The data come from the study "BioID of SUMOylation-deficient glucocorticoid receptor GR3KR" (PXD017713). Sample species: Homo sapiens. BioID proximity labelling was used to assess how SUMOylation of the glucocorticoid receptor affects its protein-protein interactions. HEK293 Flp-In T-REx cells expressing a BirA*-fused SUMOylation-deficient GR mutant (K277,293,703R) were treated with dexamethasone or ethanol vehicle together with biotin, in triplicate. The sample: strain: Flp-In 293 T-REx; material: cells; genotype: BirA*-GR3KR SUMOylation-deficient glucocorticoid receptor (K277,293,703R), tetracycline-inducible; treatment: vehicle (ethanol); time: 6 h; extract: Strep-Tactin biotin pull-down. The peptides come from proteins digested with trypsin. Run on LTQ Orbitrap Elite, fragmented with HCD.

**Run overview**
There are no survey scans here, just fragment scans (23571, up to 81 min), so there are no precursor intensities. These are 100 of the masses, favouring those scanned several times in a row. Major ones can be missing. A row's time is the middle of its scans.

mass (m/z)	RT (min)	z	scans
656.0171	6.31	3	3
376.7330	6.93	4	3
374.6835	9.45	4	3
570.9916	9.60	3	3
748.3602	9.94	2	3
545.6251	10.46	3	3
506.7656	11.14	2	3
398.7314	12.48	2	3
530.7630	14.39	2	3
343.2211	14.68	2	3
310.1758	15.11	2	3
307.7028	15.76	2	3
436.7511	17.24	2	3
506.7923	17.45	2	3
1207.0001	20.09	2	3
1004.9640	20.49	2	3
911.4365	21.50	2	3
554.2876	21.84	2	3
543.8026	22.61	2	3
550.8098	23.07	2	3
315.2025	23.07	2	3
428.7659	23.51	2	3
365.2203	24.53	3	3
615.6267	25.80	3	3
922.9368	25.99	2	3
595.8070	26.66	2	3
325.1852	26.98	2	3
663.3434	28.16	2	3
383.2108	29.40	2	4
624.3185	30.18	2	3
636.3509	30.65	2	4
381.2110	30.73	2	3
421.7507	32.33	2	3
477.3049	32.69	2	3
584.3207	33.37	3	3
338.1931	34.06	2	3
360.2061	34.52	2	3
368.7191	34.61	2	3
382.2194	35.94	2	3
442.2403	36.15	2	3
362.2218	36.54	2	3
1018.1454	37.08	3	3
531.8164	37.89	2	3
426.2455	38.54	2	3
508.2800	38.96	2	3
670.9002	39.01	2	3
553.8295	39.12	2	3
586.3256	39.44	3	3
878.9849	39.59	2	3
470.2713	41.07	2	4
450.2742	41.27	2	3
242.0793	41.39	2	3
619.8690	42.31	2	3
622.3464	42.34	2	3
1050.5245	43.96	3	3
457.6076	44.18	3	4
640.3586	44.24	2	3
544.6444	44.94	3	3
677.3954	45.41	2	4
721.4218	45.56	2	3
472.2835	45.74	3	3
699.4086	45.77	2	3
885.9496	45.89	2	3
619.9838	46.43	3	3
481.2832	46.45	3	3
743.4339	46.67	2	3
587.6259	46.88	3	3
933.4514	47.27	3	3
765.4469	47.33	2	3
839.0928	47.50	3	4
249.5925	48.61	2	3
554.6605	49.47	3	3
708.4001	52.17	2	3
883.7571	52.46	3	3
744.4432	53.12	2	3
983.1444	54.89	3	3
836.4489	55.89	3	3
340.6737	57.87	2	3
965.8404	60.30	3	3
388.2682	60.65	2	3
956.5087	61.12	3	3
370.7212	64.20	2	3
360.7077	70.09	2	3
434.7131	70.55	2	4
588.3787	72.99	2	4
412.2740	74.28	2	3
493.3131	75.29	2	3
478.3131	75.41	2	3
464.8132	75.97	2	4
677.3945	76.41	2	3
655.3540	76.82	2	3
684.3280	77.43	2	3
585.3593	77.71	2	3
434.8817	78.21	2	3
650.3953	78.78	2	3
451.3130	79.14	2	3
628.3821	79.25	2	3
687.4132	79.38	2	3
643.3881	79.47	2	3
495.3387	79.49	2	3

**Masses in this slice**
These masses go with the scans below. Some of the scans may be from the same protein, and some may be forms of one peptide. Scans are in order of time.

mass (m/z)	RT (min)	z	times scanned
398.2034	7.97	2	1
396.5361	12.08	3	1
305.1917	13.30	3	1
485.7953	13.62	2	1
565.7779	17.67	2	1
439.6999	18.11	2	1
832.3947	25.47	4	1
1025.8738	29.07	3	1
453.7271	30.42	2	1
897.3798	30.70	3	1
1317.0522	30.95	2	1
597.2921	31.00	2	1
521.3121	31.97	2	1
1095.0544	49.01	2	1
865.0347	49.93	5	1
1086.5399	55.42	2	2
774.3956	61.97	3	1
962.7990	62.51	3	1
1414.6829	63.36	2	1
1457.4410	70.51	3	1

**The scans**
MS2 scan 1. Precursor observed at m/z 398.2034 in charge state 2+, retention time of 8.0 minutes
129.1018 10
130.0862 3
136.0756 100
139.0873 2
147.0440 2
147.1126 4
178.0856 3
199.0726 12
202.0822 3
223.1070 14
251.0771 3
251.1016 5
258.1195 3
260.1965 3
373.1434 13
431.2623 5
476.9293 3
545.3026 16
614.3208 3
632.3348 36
Peak identities: 136.0756: imm(Y) | 632.3348: y6 | 545.3026: y5 | 223.1070: a2 | 373.1434: int SNGN | 129.1018: y1-18 | 431.2623: y4 | 251.1016: b2 | 147.1126: y1 | 260.1965: y2 | 614.3208: y6-18 | 202.0822: int SN | 130.0862: y1-17
Match: YSNGNIK (near certain, 99%)
Protein: Glucocorticoid receptor (NR3C1, P04150)

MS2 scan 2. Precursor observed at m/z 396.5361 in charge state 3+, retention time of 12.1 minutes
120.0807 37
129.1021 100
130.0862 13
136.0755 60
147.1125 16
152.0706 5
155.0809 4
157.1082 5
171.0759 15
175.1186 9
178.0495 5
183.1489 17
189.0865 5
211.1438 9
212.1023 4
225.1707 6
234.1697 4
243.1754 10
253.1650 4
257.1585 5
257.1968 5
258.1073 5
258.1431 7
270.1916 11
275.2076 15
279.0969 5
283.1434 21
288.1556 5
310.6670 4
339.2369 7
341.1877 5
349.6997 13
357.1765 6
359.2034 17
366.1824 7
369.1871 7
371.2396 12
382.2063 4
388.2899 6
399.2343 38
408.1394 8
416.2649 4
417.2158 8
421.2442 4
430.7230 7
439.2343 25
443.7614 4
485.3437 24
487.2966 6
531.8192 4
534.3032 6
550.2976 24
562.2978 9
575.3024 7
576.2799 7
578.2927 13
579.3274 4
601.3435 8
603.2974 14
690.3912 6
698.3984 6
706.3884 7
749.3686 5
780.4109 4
Peak identities: 129.1021: y1-18 | 136.0755: imm(Y) | 120.0807: imm(F) | 439.2343: y7(2+) | 283.1434: a2 | 147.1125: y1 | 603.2974: int PDRPH | 130.0862: y1-17 | 258.1431: y2-17 | 369.1871: int PDR | 430.7230: y7-17(2+) | 257.1585: y2-18 | 780.4109: y6
Match: FYPDRPHQK (very likely, 90%)
Protein: Ubiquitin carboxyl-terminal hydrolase 7 (USP7, Q93009)

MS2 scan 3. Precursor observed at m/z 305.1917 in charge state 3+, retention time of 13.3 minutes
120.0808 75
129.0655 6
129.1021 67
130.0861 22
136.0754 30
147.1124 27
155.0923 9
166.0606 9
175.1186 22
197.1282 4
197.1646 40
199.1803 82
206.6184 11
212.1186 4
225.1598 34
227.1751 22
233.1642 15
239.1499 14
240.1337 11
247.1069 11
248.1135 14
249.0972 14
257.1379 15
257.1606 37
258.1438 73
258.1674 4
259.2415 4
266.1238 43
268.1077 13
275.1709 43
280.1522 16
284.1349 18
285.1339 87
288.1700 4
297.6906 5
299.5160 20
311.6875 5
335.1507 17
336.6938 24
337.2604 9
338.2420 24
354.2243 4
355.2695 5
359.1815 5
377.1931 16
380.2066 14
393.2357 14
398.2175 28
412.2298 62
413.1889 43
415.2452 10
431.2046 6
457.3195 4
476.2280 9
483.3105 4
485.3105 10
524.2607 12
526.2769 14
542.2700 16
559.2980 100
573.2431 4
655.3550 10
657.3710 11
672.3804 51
Peak identities: 559.2980: y4 | 285.1339: int FH | 199.1803: int LL-28 | 120.0808: imm(F) | 258.1438: y2-17 | 129.1021: y1-18 | 412.2298: y3 | 672.3804: y5 | 266.1238: int HQ | 275.1709: y2 | 413.1889: int FHQ | 257.1606: y2-18 | 225.1598: b2-17 | 398.2175: int LFH | 147.1124: y1 | 336.6938: y5(2+) | 338.2420: b3-17 | 130.0861: y1-17 | 227.1751: int LL | 299.5160: prec-17(3+) | 280.1522: y4(2+) | 542.2700: y4-17 | 257.1379: int FH-28 | 526.2769: int LFHQ | 393.2357: y6(2+) | 206.6184: y3(2+) | 485.3105: b4-17 | 655.3550: y5-17 | 337.2604: b3-18 | 355.2695: b3 | 311.6875: b5-17(2+)
Match: KLLFHQK (near certain, 99%)
Protein: Glucocorticoid receptor (NR3C1, P04150)

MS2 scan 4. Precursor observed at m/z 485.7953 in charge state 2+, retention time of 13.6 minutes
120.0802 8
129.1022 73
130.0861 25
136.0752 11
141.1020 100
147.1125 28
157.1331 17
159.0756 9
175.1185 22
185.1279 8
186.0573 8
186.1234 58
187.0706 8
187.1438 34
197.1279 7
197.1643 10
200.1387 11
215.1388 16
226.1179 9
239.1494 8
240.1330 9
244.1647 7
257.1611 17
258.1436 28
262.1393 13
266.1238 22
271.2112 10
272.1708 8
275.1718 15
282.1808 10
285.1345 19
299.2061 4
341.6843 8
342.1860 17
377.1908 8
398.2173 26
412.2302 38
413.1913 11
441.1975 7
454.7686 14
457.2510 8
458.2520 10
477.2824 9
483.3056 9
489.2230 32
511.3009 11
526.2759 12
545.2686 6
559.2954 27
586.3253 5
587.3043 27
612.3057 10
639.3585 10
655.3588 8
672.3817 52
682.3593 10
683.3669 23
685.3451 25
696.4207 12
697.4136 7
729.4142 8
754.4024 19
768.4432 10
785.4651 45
Compared with scan 3, this peptide measures about 57.02 Da heavier. Shared peaks include that scan's y1, y2, y3, y4 and y5.
Peak identities: 129.1022: y1-18 | 186.1234: b1 | 672.3817: y5 | 785.4651: y6 | 412.2302: y3 | 147.1125: y1 | 258.1436: y2-17 | 559.2954: y4 | 398.2173: int LFH | 130.0861: y1-17 | 257.1611: y2-18 | 275.1718: y2 | 696.4207: b5 | 526.2759: int LFHQ | 511.3009: int LLFH | 413.1913: int FHQ | 282.1808: b2-17 | 768.4432: y6-17 | 271.2112: a2 | 477.2824: prec-17(2+) | 655.3588: y5-17 | 120.0802: imm(F) | 299.2061: b2
Match: (+57.02)-KLLFHQK (very likely, 90%)
Protein: Glucocorticoid receptor (NR3C1, P04150)

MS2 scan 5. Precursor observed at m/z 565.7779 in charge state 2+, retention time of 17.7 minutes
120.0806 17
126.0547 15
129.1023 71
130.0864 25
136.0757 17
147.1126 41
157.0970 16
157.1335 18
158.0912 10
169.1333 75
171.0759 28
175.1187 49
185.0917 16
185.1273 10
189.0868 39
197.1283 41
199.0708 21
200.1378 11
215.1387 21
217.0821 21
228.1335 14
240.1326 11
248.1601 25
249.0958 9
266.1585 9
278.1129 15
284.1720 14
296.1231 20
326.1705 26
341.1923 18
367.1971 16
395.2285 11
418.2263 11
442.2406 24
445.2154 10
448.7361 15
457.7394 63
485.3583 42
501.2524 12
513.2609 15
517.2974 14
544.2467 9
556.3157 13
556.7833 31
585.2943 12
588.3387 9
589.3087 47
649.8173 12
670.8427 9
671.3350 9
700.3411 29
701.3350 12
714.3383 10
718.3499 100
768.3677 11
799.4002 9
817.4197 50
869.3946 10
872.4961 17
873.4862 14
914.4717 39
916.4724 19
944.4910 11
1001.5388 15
Peak identities: 718.3499: y6 | 169.1333: int PV-28 | 129.1023: y1-18 | 457.7394: y8(2+) | 817.4197: y7 | 589.3087: y5 | 197.1283: int PV | 147.1126: y1 | 189.0868: a2 | 914.4717: y8 | 700.3411: y6-18 | 326.1705: int PVE | 130.0864: y1-17 | 442.2406: y4 | 199.0708: b2-18 | 217.0821: b2 | 296.1231: b3-18 | 341.1923: y3 | 120.0806: imm(F) | 157.0970: int SP-28 | 185.0917: int SP | 448.7361: y8-18(2+) | 284.1720: y2 | 501.2524: y9(2+) | 266.1585: y2-18
Match: ESPVEFTGHK (near certain, 99%)
Protein: Polynucleotide 5'-hydroxyl-kinase NOL9 (NOL9, Q5SY16)

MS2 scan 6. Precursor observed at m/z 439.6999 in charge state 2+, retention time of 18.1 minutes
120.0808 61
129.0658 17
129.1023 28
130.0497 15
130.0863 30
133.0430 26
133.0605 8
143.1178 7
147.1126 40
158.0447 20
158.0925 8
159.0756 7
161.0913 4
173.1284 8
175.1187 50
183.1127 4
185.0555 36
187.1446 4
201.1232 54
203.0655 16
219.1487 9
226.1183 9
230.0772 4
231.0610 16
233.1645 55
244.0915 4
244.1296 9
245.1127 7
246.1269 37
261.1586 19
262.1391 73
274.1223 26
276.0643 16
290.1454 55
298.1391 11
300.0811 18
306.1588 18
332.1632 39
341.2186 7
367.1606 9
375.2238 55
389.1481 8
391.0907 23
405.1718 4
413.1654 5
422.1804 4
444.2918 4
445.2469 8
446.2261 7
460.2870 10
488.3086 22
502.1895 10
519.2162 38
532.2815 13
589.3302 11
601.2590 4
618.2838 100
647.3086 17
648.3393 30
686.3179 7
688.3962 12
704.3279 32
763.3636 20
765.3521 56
Peak identities: 262.1391: y2 | 375.2238: y3 | 147.1126: y1 | 648.3393: y5 | 130.0863: y1-17 | 129.1023: y1-18 | 133.0430: imm(C(cam)) | 391.0907: b3 | 488.3086: y4 | 763.3636: y6 | 231.0610: b2 | 203.0655: a2 | 244.1296: y2-18 | 389.1481: int DC(+57.02)I | 245.1127: y2-17
Match: N(+0.98)DC(+57.02)IIDK (near certain, 99%)
Protein: Glucocorticoid receptor (NR3C1, P04150) (or a close relative)

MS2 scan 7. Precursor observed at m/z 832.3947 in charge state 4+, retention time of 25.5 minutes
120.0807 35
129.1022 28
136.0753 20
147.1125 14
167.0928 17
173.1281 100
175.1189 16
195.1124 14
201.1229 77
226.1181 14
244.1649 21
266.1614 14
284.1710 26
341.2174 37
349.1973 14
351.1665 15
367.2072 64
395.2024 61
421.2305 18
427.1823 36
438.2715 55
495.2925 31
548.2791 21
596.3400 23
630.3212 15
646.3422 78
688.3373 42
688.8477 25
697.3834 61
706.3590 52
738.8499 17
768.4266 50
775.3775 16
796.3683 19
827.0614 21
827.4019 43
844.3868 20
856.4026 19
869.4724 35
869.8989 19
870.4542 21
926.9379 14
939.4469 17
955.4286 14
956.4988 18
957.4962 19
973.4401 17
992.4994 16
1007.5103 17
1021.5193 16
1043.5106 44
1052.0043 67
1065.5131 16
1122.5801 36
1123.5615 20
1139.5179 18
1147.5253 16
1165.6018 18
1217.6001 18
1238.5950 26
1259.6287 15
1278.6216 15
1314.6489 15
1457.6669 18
Peak identities: 173.1281: a2 | 201.1229: b2 | 697.3834: y7 | 438.2715: y4 | 706.3590: y15(2+) | 768.4266: y8 | 341.2174: y3 | 869.4724: y9 | 120.0807: imm(F) | 495.2925: y5 | 129.1022: y1-18 | 596.3400: y6 | 244.1649: y2 | 136.0753: imm(Y) | 957.4962: y10 iso1 | 1217.6001: y13 | 956.4988: y10 | 1314.6489: y14 | 349.1973: y7(2+) | 147.1125: y1
Match: TVFSNGYSSPSM(+15.99)RPDVSSPPSSSSTATTGPPPK (very likely, 90%)
Protein: Glucocorticoid receptor (NR3C1, P04150)

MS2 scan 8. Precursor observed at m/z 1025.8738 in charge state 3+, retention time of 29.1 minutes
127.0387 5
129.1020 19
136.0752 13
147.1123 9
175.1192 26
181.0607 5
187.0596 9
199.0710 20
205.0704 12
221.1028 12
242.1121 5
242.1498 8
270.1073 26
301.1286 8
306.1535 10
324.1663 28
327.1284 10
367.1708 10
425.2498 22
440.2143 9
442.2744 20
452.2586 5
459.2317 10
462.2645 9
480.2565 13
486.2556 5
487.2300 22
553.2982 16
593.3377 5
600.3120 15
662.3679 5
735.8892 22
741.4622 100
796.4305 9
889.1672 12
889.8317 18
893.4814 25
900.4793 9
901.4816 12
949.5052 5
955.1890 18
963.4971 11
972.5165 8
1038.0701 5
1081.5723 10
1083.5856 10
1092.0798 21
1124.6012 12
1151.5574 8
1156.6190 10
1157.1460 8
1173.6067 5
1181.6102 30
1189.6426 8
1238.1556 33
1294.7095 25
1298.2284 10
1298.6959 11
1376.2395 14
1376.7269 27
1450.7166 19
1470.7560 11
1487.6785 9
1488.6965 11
Peak identities: 1238.1556: y25(2+) | 1181.6102: y24(2+) | 324.1663: b3 | 175.1192: y1 | 1294.7095: y26(2+) | 893.4814: y9 | 487.2300: b4 | 735.8892: y15(2+) | 600.3120: b5 | 1376.2395: y27(2+) | 136.0752: imm(Y) | 1124.6012: y23(2+) | 1470.7560: y15 | 306.1535: b3-18 | 459.2317: a4 | 796.4305: y8 | 1189.6426: y12 | 242.1121: int SGP
Match: VSHYIINSSGPRPPVPPSPAQPPPGVSPSR picked at isotope +1 (likely, 65%); or VSHYIIN(+0.98)SSGPRPPVPPSPAQPPPGVSPSR (long shot, 10%); or another sequence or form (long shot, 25%)
The extra dalton could be deamidation or an isotope peak.
Protein: Adapter molecule crk (CRK, P46108), if the peptide is right

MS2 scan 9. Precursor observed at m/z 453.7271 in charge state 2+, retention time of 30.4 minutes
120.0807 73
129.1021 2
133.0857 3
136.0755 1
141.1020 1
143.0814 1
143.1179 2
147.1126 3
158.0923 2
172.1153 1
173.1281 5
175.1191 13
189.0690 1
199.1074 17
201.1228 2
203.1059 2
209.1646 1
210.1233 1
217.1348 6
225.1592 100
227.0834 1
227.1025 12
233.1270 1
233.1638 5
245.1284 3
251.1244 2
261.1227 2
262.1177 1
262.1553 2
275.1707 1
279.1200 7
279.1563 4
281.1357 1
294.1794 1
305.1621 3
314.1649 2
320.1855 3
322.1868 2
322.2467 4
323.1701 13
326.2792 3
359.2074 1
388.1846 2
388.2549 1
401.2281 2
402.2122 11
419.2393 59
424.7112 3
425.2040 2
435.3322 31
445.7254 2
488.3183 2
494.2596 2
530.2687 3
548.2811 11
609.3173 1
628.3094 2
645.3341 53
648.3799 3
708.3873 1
Peak identities: 120.0807: imm(F) | 419.2393: y3 | 175.1191: y1 | 548.2811: y4 | 402.2122: y3-17 | 217.1348: a2 | 245.1284: b2 | 530.2687: y4-18 | 401.2281: y3-18 | 158.0923: y1-17
Match: MINEFPR (long shot, 30%); or MINEPFR (long shot, 15%); or another sequence or form (toss-up, 55%)
The peaks leave doubt about the order of one residue pair.
Protein: Protocadherin-16 (DCHS1, Q96JQ0), if the peptide is right

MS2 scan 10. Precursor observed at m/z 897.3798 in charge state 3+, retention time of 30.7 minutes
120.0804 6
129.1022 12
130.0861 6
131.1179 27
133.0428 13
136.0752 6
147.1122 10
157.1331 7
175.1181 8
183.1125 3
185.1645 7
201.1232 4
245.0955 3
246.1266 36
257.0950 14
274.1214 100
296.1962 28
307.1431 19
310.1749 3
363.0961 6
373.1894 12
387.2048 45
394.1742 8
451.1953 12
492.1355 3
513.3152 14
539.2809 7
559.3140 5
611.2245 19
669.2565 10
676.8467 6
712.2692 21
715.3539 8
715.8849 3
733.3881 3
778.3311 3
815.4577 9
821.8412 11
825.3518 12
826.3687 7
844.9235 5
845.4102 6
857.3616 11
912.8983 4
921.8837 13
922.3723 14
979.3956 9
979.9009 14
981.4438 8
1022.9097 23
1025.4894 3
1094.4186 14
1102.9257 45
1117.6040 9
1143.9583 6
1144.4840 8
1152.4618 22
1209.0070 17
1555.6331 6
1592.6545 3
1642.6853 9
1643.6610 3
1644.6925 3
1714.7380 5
Peak identities: 274.1214: b2 | 387.2048: b3 | 1102.9257: y19(2+) | 246.1266: a2 | 1022.9097: y18(2+) | 1152.4618: y20(2+) | 712.2692: y6 | 611.2245: y5 | 307.1431: y2 | 1209.0070: y21(2+) | 979.9009: y17(2+) iso1 | 1094.4186: y19-17(2+) | 921.8837: y16(2+) | 133.0428: imm(C(cam)) | 129.1022: y1-18 | 451.1953: y4 | 373.1894: int C(+57.02)LV | 825.3518: y7 | 857.3616: y15(2+) | 821.8412: y14(2+) | 147.1122: y1 | 1642.6853: y14 | 979.3956: y17(2+) | 981.4438: y9 | 394.1742: y3 | 363.0961: int C(+57.02)SD | 136.0752: imm(Y) | 1143.9583: y20-17(2+) | 130.0861: y1-17 | 1555.6331: y13 | 778.3311: y13(2+) | 492.1355: int C(+57.02)SDE
Match: LC(+57.02)LVC(+57.02)SDEASGC(+57.02)H(+57.02)YGVLTC(+57.02)GSC(+57.02)K (likely, 70%); or another sequence or form (long shot, 30%)
Protein: Glucocorticoid receptor (NR3C1, P04150), if the peptide is right

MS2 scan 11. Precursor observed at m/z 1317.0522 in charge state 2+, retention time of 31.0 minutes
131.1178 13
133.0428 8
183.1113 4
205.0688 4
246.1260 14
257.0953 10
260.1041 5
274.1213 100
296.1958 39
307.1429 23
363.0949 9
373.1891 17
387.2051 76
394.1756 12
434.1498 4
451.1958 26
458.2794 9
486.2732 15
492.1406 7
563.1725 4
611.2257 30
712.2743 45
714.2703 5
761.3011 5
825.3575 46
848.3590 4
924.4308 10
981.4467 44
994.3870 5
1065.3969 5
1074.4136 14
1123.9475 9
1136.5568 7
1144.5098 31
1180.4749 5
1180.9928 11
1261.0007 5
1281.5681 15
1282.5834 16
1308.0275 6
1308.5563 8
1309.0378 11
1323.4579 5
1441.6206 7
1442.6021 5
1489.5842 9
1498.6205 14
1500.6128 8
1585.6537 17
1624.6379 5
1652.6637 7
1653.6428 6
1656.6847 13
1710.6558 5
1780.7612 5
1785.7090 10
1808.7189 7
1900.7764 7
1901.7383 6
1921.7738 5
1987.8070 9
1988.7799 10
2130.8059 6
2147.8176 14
Peak identities: 274.1213: b2 | 387.2051: b3 | 825.3575: y7 | 712.2743: y6 | 981.4467: y9 | 1144.5098: y10 | 611.2257: y5 | 451.1958: y4 | 307.1429: y2 | 373.1891: int C(+57.02)LV | 1585.6537: y14 | 1281.5681: y11 | 486.2732: b4 | 1074.4136: y19(2+) | 246.1260: a2 | 2147.8176: y19 | 1498.6205: y13 | 1656.6847: y15 | 394.1756: y3 | 924.4308: y8 | 1489.5842: b13 | 458.2794: a4 | 1123.9475: y20(2+) | 363.0949: int C(+57.02)SD | 133.0428: imm(C(cam)) | 492.1406: int C(+57.02)SDE | 2130.8059: y19-17 | 260.1041: int VC(+57.02) | 848.3590: b7
Match: LC(+57.02)LVC(+57.02)SDEASGC(+57.02)HYGVLTC(+57.02)GSC(+57.02)K (near certain, 99%)
Protein: Glucocorticoid receptor (NR3C1, P04150)

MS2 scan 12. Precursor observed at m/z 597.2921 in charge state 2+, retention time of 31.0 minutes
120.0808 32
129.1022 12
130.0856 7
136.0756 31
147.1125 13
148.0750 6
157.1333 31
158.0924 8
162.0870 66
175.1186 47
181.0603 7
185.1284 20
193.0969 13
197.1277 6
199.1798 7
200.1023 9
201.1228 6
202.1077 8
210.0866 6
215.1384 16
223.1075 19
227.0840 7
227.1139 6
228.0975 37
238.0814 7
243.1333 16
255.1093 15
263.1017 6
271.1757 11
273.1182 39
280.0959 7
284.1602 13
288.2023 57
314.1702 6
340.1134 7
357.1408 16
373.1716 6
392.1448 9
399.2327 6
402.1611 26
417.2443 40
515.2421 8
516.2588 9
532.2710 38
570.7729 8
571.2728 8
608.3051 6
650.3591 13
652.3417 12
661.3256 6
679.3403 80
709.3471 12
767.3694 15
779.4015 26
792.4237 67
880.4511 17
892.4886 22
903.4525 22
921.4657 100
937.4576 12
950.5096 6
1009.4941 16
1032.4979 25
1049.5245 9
Peak identities: 921.4657: y7 | 679.3403: y5 | 792.4237: y6 | 288.2023: y2 | 175.1186: y1 | 417.2443: y3 | 273.1182: b2 | 532.2710: y4 | 120.0808: imm(F) | 402.1611: b3 | 1032.4979: y8-17 | 903.4525: y7-18 | 215.1384: int EL-28 | 243.1333: int EL | 255.1093: b2-18 | 271.1757: y2-17 | 392.1448: int FDE | 516.2588: y8-18(2+) | 1049.5245: y8 | 515.2421: b4 | 158.0924: y1-17 | 263.1017: int FD | 399.2327: y3-18 | 661.3256: y5-18
Match: (+57.02)-SQELFDEIR (very likely, 90%)
Protein: Glucocorticoid receptor (NR3C1, P04150)

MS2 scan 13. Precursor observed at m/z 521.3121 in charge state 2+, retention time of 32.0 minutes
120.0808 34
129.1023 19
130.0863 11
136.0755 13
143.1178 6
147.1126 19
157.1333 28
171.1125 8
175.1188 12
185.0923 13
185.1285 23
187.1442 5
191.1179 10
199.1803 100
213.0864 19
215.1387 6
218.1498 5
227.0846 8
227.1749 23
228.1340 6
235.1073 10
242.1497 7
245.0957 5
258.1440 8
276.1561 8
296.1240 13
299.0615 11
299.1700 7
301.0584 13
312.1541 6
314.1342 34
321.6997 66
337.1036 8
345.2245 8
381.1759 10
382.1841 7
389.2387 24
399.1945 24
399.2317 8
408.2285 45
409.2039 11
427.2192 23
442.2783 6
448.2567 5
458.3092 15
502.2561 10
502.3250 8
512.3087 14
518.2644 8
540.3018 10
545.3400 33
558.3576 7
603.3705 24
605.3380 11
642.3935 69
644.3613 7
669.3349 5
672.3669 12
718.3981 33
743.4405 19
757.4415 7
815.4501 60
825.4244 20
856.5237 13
Peak identities: 199.1803: a2 | 815.4501: y7 | 408.2285: y7(2+) | 314.1342: int PDT | 718.3981: y6 | 389.2387: y3 | 603.3705: y5 | 227.1749: b2 | 427.2192: int LPDT | 147.1126: y1 | 129.1023: y1-18 | 512.3087: prec-18(2+) | 296.1240: int PDT-18 | 130.0863: y1-17 | 540.3018: b5 | 276.1561: y2 | 258.1440: y2-18 | 502.3250: y4
Match: LLPDTILEK (near certain, 99%)
Protein: U3 small nucleolar RNA-associated protein NOL7 (NOL7, Q9UMY1)

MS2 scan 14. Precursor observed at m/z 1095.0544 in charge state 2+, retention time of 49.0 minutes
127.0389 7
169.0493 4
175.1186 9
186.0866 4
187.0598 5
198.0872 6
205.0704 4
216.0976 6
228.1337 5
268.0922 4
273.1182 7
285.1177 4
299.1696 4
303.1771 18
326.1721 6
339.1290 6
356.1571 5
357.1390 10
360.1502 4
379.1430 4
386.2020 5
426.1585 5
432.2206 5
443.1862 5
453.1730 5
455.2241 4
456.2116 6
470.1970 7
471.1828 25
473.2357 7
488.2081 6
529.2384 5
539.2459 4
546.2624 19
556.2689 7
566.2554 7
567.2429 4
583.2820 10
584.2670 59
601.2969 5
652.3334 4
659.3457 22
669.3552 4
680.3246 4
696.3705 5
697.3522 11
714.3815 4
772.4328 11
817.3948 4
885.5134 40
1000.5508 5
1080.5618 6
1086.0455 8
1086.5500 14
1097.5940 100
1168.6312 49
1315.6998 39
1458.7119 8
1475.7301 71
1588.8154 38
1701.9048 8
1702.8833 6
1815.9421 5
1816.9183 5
Peak identities: 1097.5940: y9 | 1475.7301: y12 | 584.2670: b6-17 | 1168.6312: y10 | 885.5134: y7 | 1315.6998: y11 | 1588.8154: y13 | 471.1828: b5-17 | 659.3457: y5 | 546.2624: y4 | 303.1771: y2 | 1086.5500: prec-17(2+) | 772.4328: y6 | 697.3522: b7-17 | 583.2820: b6-18 | 357.1390: b4-17 | 175.1186: y1 | 1086.0455: prec-18(2+) | 1701.9048: y14 | 1458.7119: y12-17 | 470.1970: b5-18 | 273.1182: int SAN | 216.0976: b2 | 1080.5618: y9-17 | 198.0872: b2-18 | 488.2081: b5 | 326.1721: int PDL | 696.3705: b7-18 | 1000.5508: y8 | 356.1571: b4-18 | 228.1337: int NL | 386.2020: int SANL | 529.2384: y4-17 | 432.2206: y3 | 601.2969: b6 | 1815.9421: y15 | 379.1430: int C(+57.02)FA | 360.1502: int SSAN | 714.3815: b7 | 285.1177: b3-18 | 299.1696: int ANL | 186.0866: int AN
Match: QSSANLLC(+57.02)FAPDLIINEQR (near certain, 99%)
Protein: Glucocorticoid receptor (NR3C1, P04150)

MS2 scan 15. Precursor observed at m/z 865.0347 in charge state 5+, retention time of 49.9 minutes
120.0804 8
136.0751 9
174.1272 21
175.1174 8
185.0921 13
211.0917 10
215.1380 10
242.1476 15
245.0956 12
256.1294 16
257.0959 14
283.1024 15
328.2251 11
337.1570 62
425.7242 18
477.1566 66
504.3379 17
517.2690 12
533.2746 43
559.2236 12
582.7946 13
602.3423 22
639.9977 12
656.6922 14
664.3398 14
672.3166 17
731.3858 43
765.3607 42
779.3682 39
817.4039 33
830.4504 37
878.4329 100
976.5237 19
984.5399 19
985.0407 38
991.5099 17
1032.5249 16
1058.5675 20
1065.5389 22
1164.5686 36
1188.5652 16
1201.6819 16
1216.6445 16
Peak identities: no assignments
Match: no confident match

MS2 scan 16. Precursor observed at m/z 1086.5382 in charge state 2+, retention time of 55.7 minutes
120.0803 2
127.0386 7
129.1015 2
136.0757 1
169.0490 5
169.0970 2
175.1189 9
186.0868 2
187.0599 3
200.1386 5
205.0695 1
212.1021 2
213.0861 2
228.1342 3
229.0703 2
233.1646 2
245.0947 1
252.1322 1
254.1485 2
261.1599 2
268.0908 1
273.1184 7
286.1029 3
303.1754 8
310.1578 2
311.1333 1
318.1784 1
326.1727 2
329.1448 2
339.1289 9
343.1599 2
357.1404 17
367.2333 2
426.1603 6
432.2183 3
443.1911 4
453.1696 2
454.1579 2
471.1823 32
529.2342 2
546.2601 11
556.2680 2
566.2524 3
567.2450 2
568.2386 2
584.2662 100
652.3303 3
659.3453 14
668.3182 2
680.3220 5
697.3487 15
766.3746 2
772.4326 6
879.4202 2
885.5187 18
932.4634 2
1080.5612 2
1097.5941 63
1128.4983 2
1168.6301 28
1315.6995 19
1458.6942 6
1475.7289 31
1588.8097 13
Compared with scan 14, this peptide measures about 17.03 Da lighter. Recurring here: scan 14's y5, y6, y7, y9, y10, y11, y12 and y13. Moved by the same mass: scan 14's b5 to 471.1823, b6 to 584.2662, b7 to 697.3487.
Peak identities: 584.2662: b6 | 1097.5941: y9 | 471.1823: b5 | 1475.7289: y12 | 1168.6301: y10 | 1315.6995: y11 | 885.5187: y7 | 357.1404: b4 | 697.3487: b7 | 659.3453: y5 | 1588.8097: y13 | 546.2601: y4 | 339.1289: b4-18 | 175.1189: y1 | 303.1754: y2 | 273.1184: int SAN | 1458.6942: y12-17 | 772.4326: y6 | 680.3220: b7-17 | 200.1386: int NL-28 | 443.1911: a5 | 228.1342: int NL | 286.1029: b3 | 566.2524: b6-18 | 432.2183: y3 | 567.2450: b6-17 | 1080.5612: y9-17 | 120.0803: imm(F) | 329.1448: a4 | 186.0868: int AN | 529.2342: y4-17 | 453.1696: b5-18 | 556.2680: a6 | 213.0861: int PD | 169.0970: int AP | 454.1579: b5-17 | 326.1727: int PDL | 268.0908: b3-18
Match: (-17.03)-QSSANLLC(+57.02)FAPDLIINEQR (near certain, 99%)
Protein: Glucocorticoid receptor (NR3C1, P04150)

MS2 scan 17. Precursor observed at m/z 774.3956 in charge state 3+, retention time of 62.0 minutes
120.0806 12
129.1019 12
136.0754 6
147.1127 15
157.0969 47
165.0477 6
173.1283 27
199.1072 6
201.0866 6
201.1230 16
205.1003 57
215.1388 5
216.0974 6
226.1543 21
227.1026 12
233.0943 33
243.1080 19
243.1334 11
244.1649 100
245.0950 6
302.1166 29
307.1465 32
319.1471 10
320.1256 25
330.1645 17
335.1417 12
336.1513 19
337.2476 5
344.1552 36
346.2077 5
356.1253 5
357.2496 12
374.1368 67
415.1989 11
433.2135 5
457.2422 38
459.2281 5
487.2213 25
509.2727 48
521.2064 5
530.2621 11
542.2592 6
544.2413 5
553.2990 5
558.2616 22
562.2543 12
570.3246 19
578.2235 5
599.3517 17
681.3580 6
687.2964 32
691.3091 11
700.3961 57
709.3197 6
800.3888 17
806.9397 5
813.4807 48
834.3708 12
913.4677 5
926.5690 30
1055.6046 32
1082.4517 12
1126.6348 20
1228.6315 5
Peak identities: 244.1649: y2 | 374.1368: int PEM(+15.99) | 205.1003: a2 | 700.3961: y6 | 813.4807: y7 | 457.2422: int ITNQ | 344.1552: int TNQ | 233.0943: b2 | 687.2964: int PEM(+15.99)LAE | 1055.6046: y9 | 926.5690: y8 | 302.1166: b3-18 | 173.1283: int SI-28 | 487.2213: int PEM(+15.99)L | 320.1256: b3 | 558.2616: int PEM(+15.99)LA | 226.1543: y2-18 | 1126.6348: y10 | 243.1080: int NQ | 330.1645: int SIE | 599.3517: y5 | 201.1230: int SI | 147.1127: y1 | 129.1019: y1-18 | 120.0806: imm(F) | 227.1026: int PE | 1082.4517: b9 | 357.2496: y3 | 562.2543: b5 | 243.1334: int IE | 415.1989: b4-18 | 691.3091: b6-18 | 201.0866: int AE | 199.1072: int PE-28 | 709.3197: b6 | 216.0974: int TN | 521.2064: int FPEM(+15.99) | 215.1388: int IT | 544.2413: b5-18 | 356.1253: int PEM(+15.99)-18 | 433.2135: b4 | 806.9397: y14(2+)
Match: TMSIEFPEM(+15.99)LAEIITNQIPK (near certain, 99%)
Protein: Glucocorticoid receptor (NR3C1, P04150)

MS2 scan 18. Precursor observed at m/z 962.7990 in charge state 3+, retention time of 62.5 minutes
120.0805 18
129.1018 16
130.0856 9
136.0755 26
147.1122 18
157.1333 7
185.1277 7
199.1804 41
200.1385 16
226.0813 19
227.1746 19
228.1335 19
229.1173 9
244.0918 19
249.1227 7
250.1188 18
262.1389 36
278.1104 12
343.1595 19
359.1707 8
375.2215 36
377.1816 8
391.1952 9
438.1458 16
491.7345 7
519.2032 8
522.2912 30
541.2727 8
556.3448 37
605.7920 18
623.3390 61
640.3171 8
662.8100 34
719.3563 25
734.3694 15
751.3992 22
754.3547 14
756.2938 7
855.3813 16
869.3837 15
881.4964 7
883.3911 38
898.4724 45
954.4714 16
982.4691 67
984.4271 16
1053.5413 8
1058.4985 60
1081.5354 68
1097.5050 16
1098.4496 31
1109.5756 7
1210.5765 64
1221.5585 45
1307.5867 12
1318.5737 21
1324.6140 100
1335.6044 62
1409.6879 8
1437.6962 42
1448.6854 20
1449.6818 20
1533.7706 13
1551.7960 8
Peak identities: 1335.6044: y10 | 623.3390: y5 | 1058.4985: y8 | 898.4724: y7 | 1221.5585: y9 | 262.1389: y2 | 375.2215: y3 | 522.2912: y4 | 136.0755: imm(Y) | 751.3992: y6 | 1318.5737: y10-17 | 1449.6818: y11 iso1 | 1448.6854: y11 | 343.1595: int VEN | 147.1122: y1 | 120.0805: imm(F) | 129.1018: y1-18 | 438.1458: int NYC(+57.02) | 734.3694: y6-17 | 1533.7706: b13-18 | 1307.5867: b11-18 | 391.1952: int LNY | 130.0856: y1-17 | 377.1816: int FQT | 359.1707: int FQT-18
Match: (+42.01)-LLDSM(+15.99)HEVVENLLNYC(+57.02)FQTFLDK (long shot, 30%); or another sequence or form (likely, 70%)
Protein: Glucocorticoid receptor (NR3C1, P04150), if the peptide is right

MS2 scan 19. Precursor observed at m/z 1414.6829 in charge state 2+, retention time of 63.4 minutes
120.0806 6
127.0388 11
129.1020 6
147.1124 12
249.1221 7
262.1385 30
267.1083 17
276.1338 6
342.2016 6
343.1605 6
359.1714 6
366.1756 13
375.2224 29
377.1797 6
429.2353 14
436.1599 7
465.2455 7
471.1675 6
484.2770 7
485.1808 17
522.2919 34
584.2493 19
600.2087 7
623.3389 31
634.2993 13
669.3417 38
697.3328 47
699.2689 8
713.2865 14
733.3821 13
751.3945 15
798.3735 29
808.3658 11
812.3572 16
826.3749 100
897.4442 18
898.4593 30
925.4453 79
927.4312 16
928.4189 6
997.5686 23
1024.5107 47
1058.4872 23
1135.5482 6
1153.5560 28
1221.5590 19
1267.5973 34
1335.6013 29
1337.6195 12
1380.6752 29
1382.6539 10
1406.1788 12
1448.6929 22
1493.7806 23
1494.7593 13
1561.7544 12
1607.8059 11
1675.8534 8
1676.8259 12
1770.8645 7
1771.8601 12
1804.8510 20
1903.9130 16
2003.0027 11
Peak identities: 826.3749: b7 | 925.4453: b8 | 697.3328: b6 | 1024.5107: b9 | 669.3417: a6 | 522.2919: y4 | 1267.5973: b11 | 623.3389: y5 | 262.1385: y2 | 898.4593: y7 | 1380.6752: b12 | 375.2224: y3 | 1335.6013: y10 | 1153.5560: b10 | 1493.7806: b13 | 1058.4872: y8 | 1448.6929: y11 | 1804.8510: y14 | 1221.5590: y9 | 897.4442: a8 | 267.1083: int HE | 485.1808: int SMHE | 1903.9130: y15 | 751.3945: y6 | 429.2353: b4 | 733.3821: y6-18 | 366.1756: int HEV | 634.2993: b11(2+) | 1406.1788: prec-17(2+) | 1561.7544: y12 | 147.1124: y1 | 1771.8601: b15 iso1 | 2003.0027: y16 | 1607.8059: b14 | 808.3658: b7-18 | 465.2455: int HEVV | 249.1221: int TF | 1770.8645: b15 | 343.1605: int VEN | 377.1797: int FQT | 276.1338: int FQ | 342.2016: b3 | 120.0806: imm(F) | 471.1675: int YC(+57.02)F | 129.1020: y1-18 | 1135.5482: b10-18 | 359.1714: int FQT-18
Match: LLDSMHEVVENLLNYC(+57.02)FQTFLDK (near certain, 99%)
Protein: Glucocorticoid receptor (NR3C1, P04150)

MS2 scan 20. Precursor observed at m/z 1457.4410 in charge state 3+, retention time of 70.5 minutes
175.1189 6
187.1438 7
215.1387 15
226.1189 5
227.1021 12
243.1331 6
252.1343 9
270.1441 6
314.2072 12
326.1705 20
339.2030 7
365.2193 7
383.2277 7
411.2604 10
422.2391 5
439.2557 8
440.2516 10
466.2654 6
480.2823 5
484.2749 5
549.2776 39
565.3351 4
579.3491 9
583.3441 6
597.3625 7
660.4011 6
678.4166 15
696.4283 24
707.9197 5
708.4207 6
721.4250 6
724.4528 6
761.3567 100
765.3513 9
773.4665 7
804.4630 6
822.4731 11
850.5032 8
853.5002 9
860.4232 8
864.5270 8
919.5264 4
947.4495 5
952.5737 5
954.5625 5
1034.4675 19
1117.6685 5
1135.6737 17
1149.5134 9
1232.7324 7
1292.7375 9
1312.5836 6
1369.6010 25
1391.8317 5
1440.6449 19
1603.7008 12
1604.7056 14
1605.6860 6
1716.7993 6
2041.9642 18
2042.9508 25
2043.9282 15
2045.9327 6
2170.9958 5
Peak identities: 761.3567: y6 | 549.2776: y4 | 2042.9508: y18 iso1 | 1369.6010: y12 | 696.4283: b7 | 326.1705: int PEV | 1440.6449: y13 | 2041.9642: y18 | 1135.6737: b11 | 678.4166: b7-18 | 215.1387: b2 | 1604.7056: y14 iso1 | 1603.7008: y14 | 314.2072: b3 | 227.1021: int EP | 411.2604: b4 | 440.2516: int TLPQ | 1149.5134: y10 | 252.1343: int PAT-18 | 860.4232: y7 | 439.2557: int VIEP | 383.2277: int PATL | 187.1438: a2 | 1232.7324: b12 | 339.2030: int LPQ | 1716.7993: y15 | 243.1331: int LE | 583.3441: b6 | 270.1441: int PAT | 175.1189: y1 | 1312.5836: y11 | 947.4495: y8 | 226.1189: int PQ | 480.2823: int PATLP | 2170.9958: y19 | 1117.6685: b11-18 | 565.3351: b6-18
Match: TIVPATLPQLTPTLVSLLEVIEPEVLYAGYDSSVPDSTWR (near certain, 99%)
Protein: Glucocorticoid receptor (NR3C1, P04150)

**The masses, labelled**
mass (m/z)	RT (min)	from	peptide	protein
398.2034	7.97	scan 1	YSNGNIK	NR3C1
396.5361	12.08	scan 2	FYPDRPHQK	USP7
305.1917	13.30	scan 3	KLLFHQK	NR3C1
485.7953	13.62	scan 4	(+57.02)-KLLFHQK	NR3C1
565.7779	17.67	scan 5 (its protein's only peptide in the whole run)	ESPVEFTGHK	NOL9 (rests on one peptide)
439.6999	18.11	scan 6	N(+0.98)DC(+57.02)IIDK	NR3C1 (or a close relative)
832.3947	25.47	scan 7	TVFSNGYSSPSM(+15.99)RPDVSSPPSSSSTATTGPPPK	NR3C1
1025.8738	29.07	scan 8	VSHYIINSSGPRPPVPPSPAQPPPGVSPSR picked at isotope +1 (uncertain)	CRK, if the peptide is right
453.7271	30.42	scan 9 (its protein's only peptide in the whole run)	MINEFPR (only a guess)	DCHS1, if the peptide is right (rests on one peptide)
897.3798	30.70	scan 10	LC(+57.02)LVC(+57.02)SDEASGC(+57.02)H(+57.02)YGVLTC(+57.02)GSC(+57.02)K (uncertain)	NR3C1, if the peptide is right
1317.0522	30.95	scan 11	LC(+57.02)LVC(+57.02)SDEASGC(+57.02)HYGVLTC(+57.02)GSC(+57.02)K	NR3C1
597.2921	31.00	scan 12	(+57.02)-SQELFDEIR	NR3C1
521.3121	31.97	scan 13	LLPDTILEK	NOL7
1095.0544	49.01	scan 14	QSSANLLC(+57.02)FAPDLIINEQR	NR3C1
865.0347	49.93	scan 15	unknown	-
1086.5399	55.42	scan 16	(-17.03)-QSSANLLC(+57.02)FAPDLIINEQR	NR3C1
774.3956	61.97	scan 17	TMSIEFPEM(+15.99)LAEIITNQIPK	NR3C1
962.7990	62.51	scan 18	(+42.01)-LLDSM(+15.99)HEVVENLLNYC(+57.02)FQTFLDK (only a guess)	NR3C1, if the peptide is right
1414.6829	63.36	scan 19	LLDSMHEVVENLLNYC(+57.02)FQTFLDK	NR3C1
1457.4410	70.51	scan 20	TIVPATLPQLTPTLVSLLEVIEPEVLYAGYDSSVPDSTWR	NR3C1

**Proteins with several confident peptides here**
- Scans 1, 3, 4, 6, 7, 11, 12, 14, 16, 17, 19 and 20: 10 peptides of Glucocorticoid receptor (NR3C1, P04150). These scans cover residues 387-442, 461-467, 519-558, 615-633, 682-690 and 721-777 of its 777 residues. 1 of the peptides could also come from a close relative. Scans 10 and 18 may belong here too.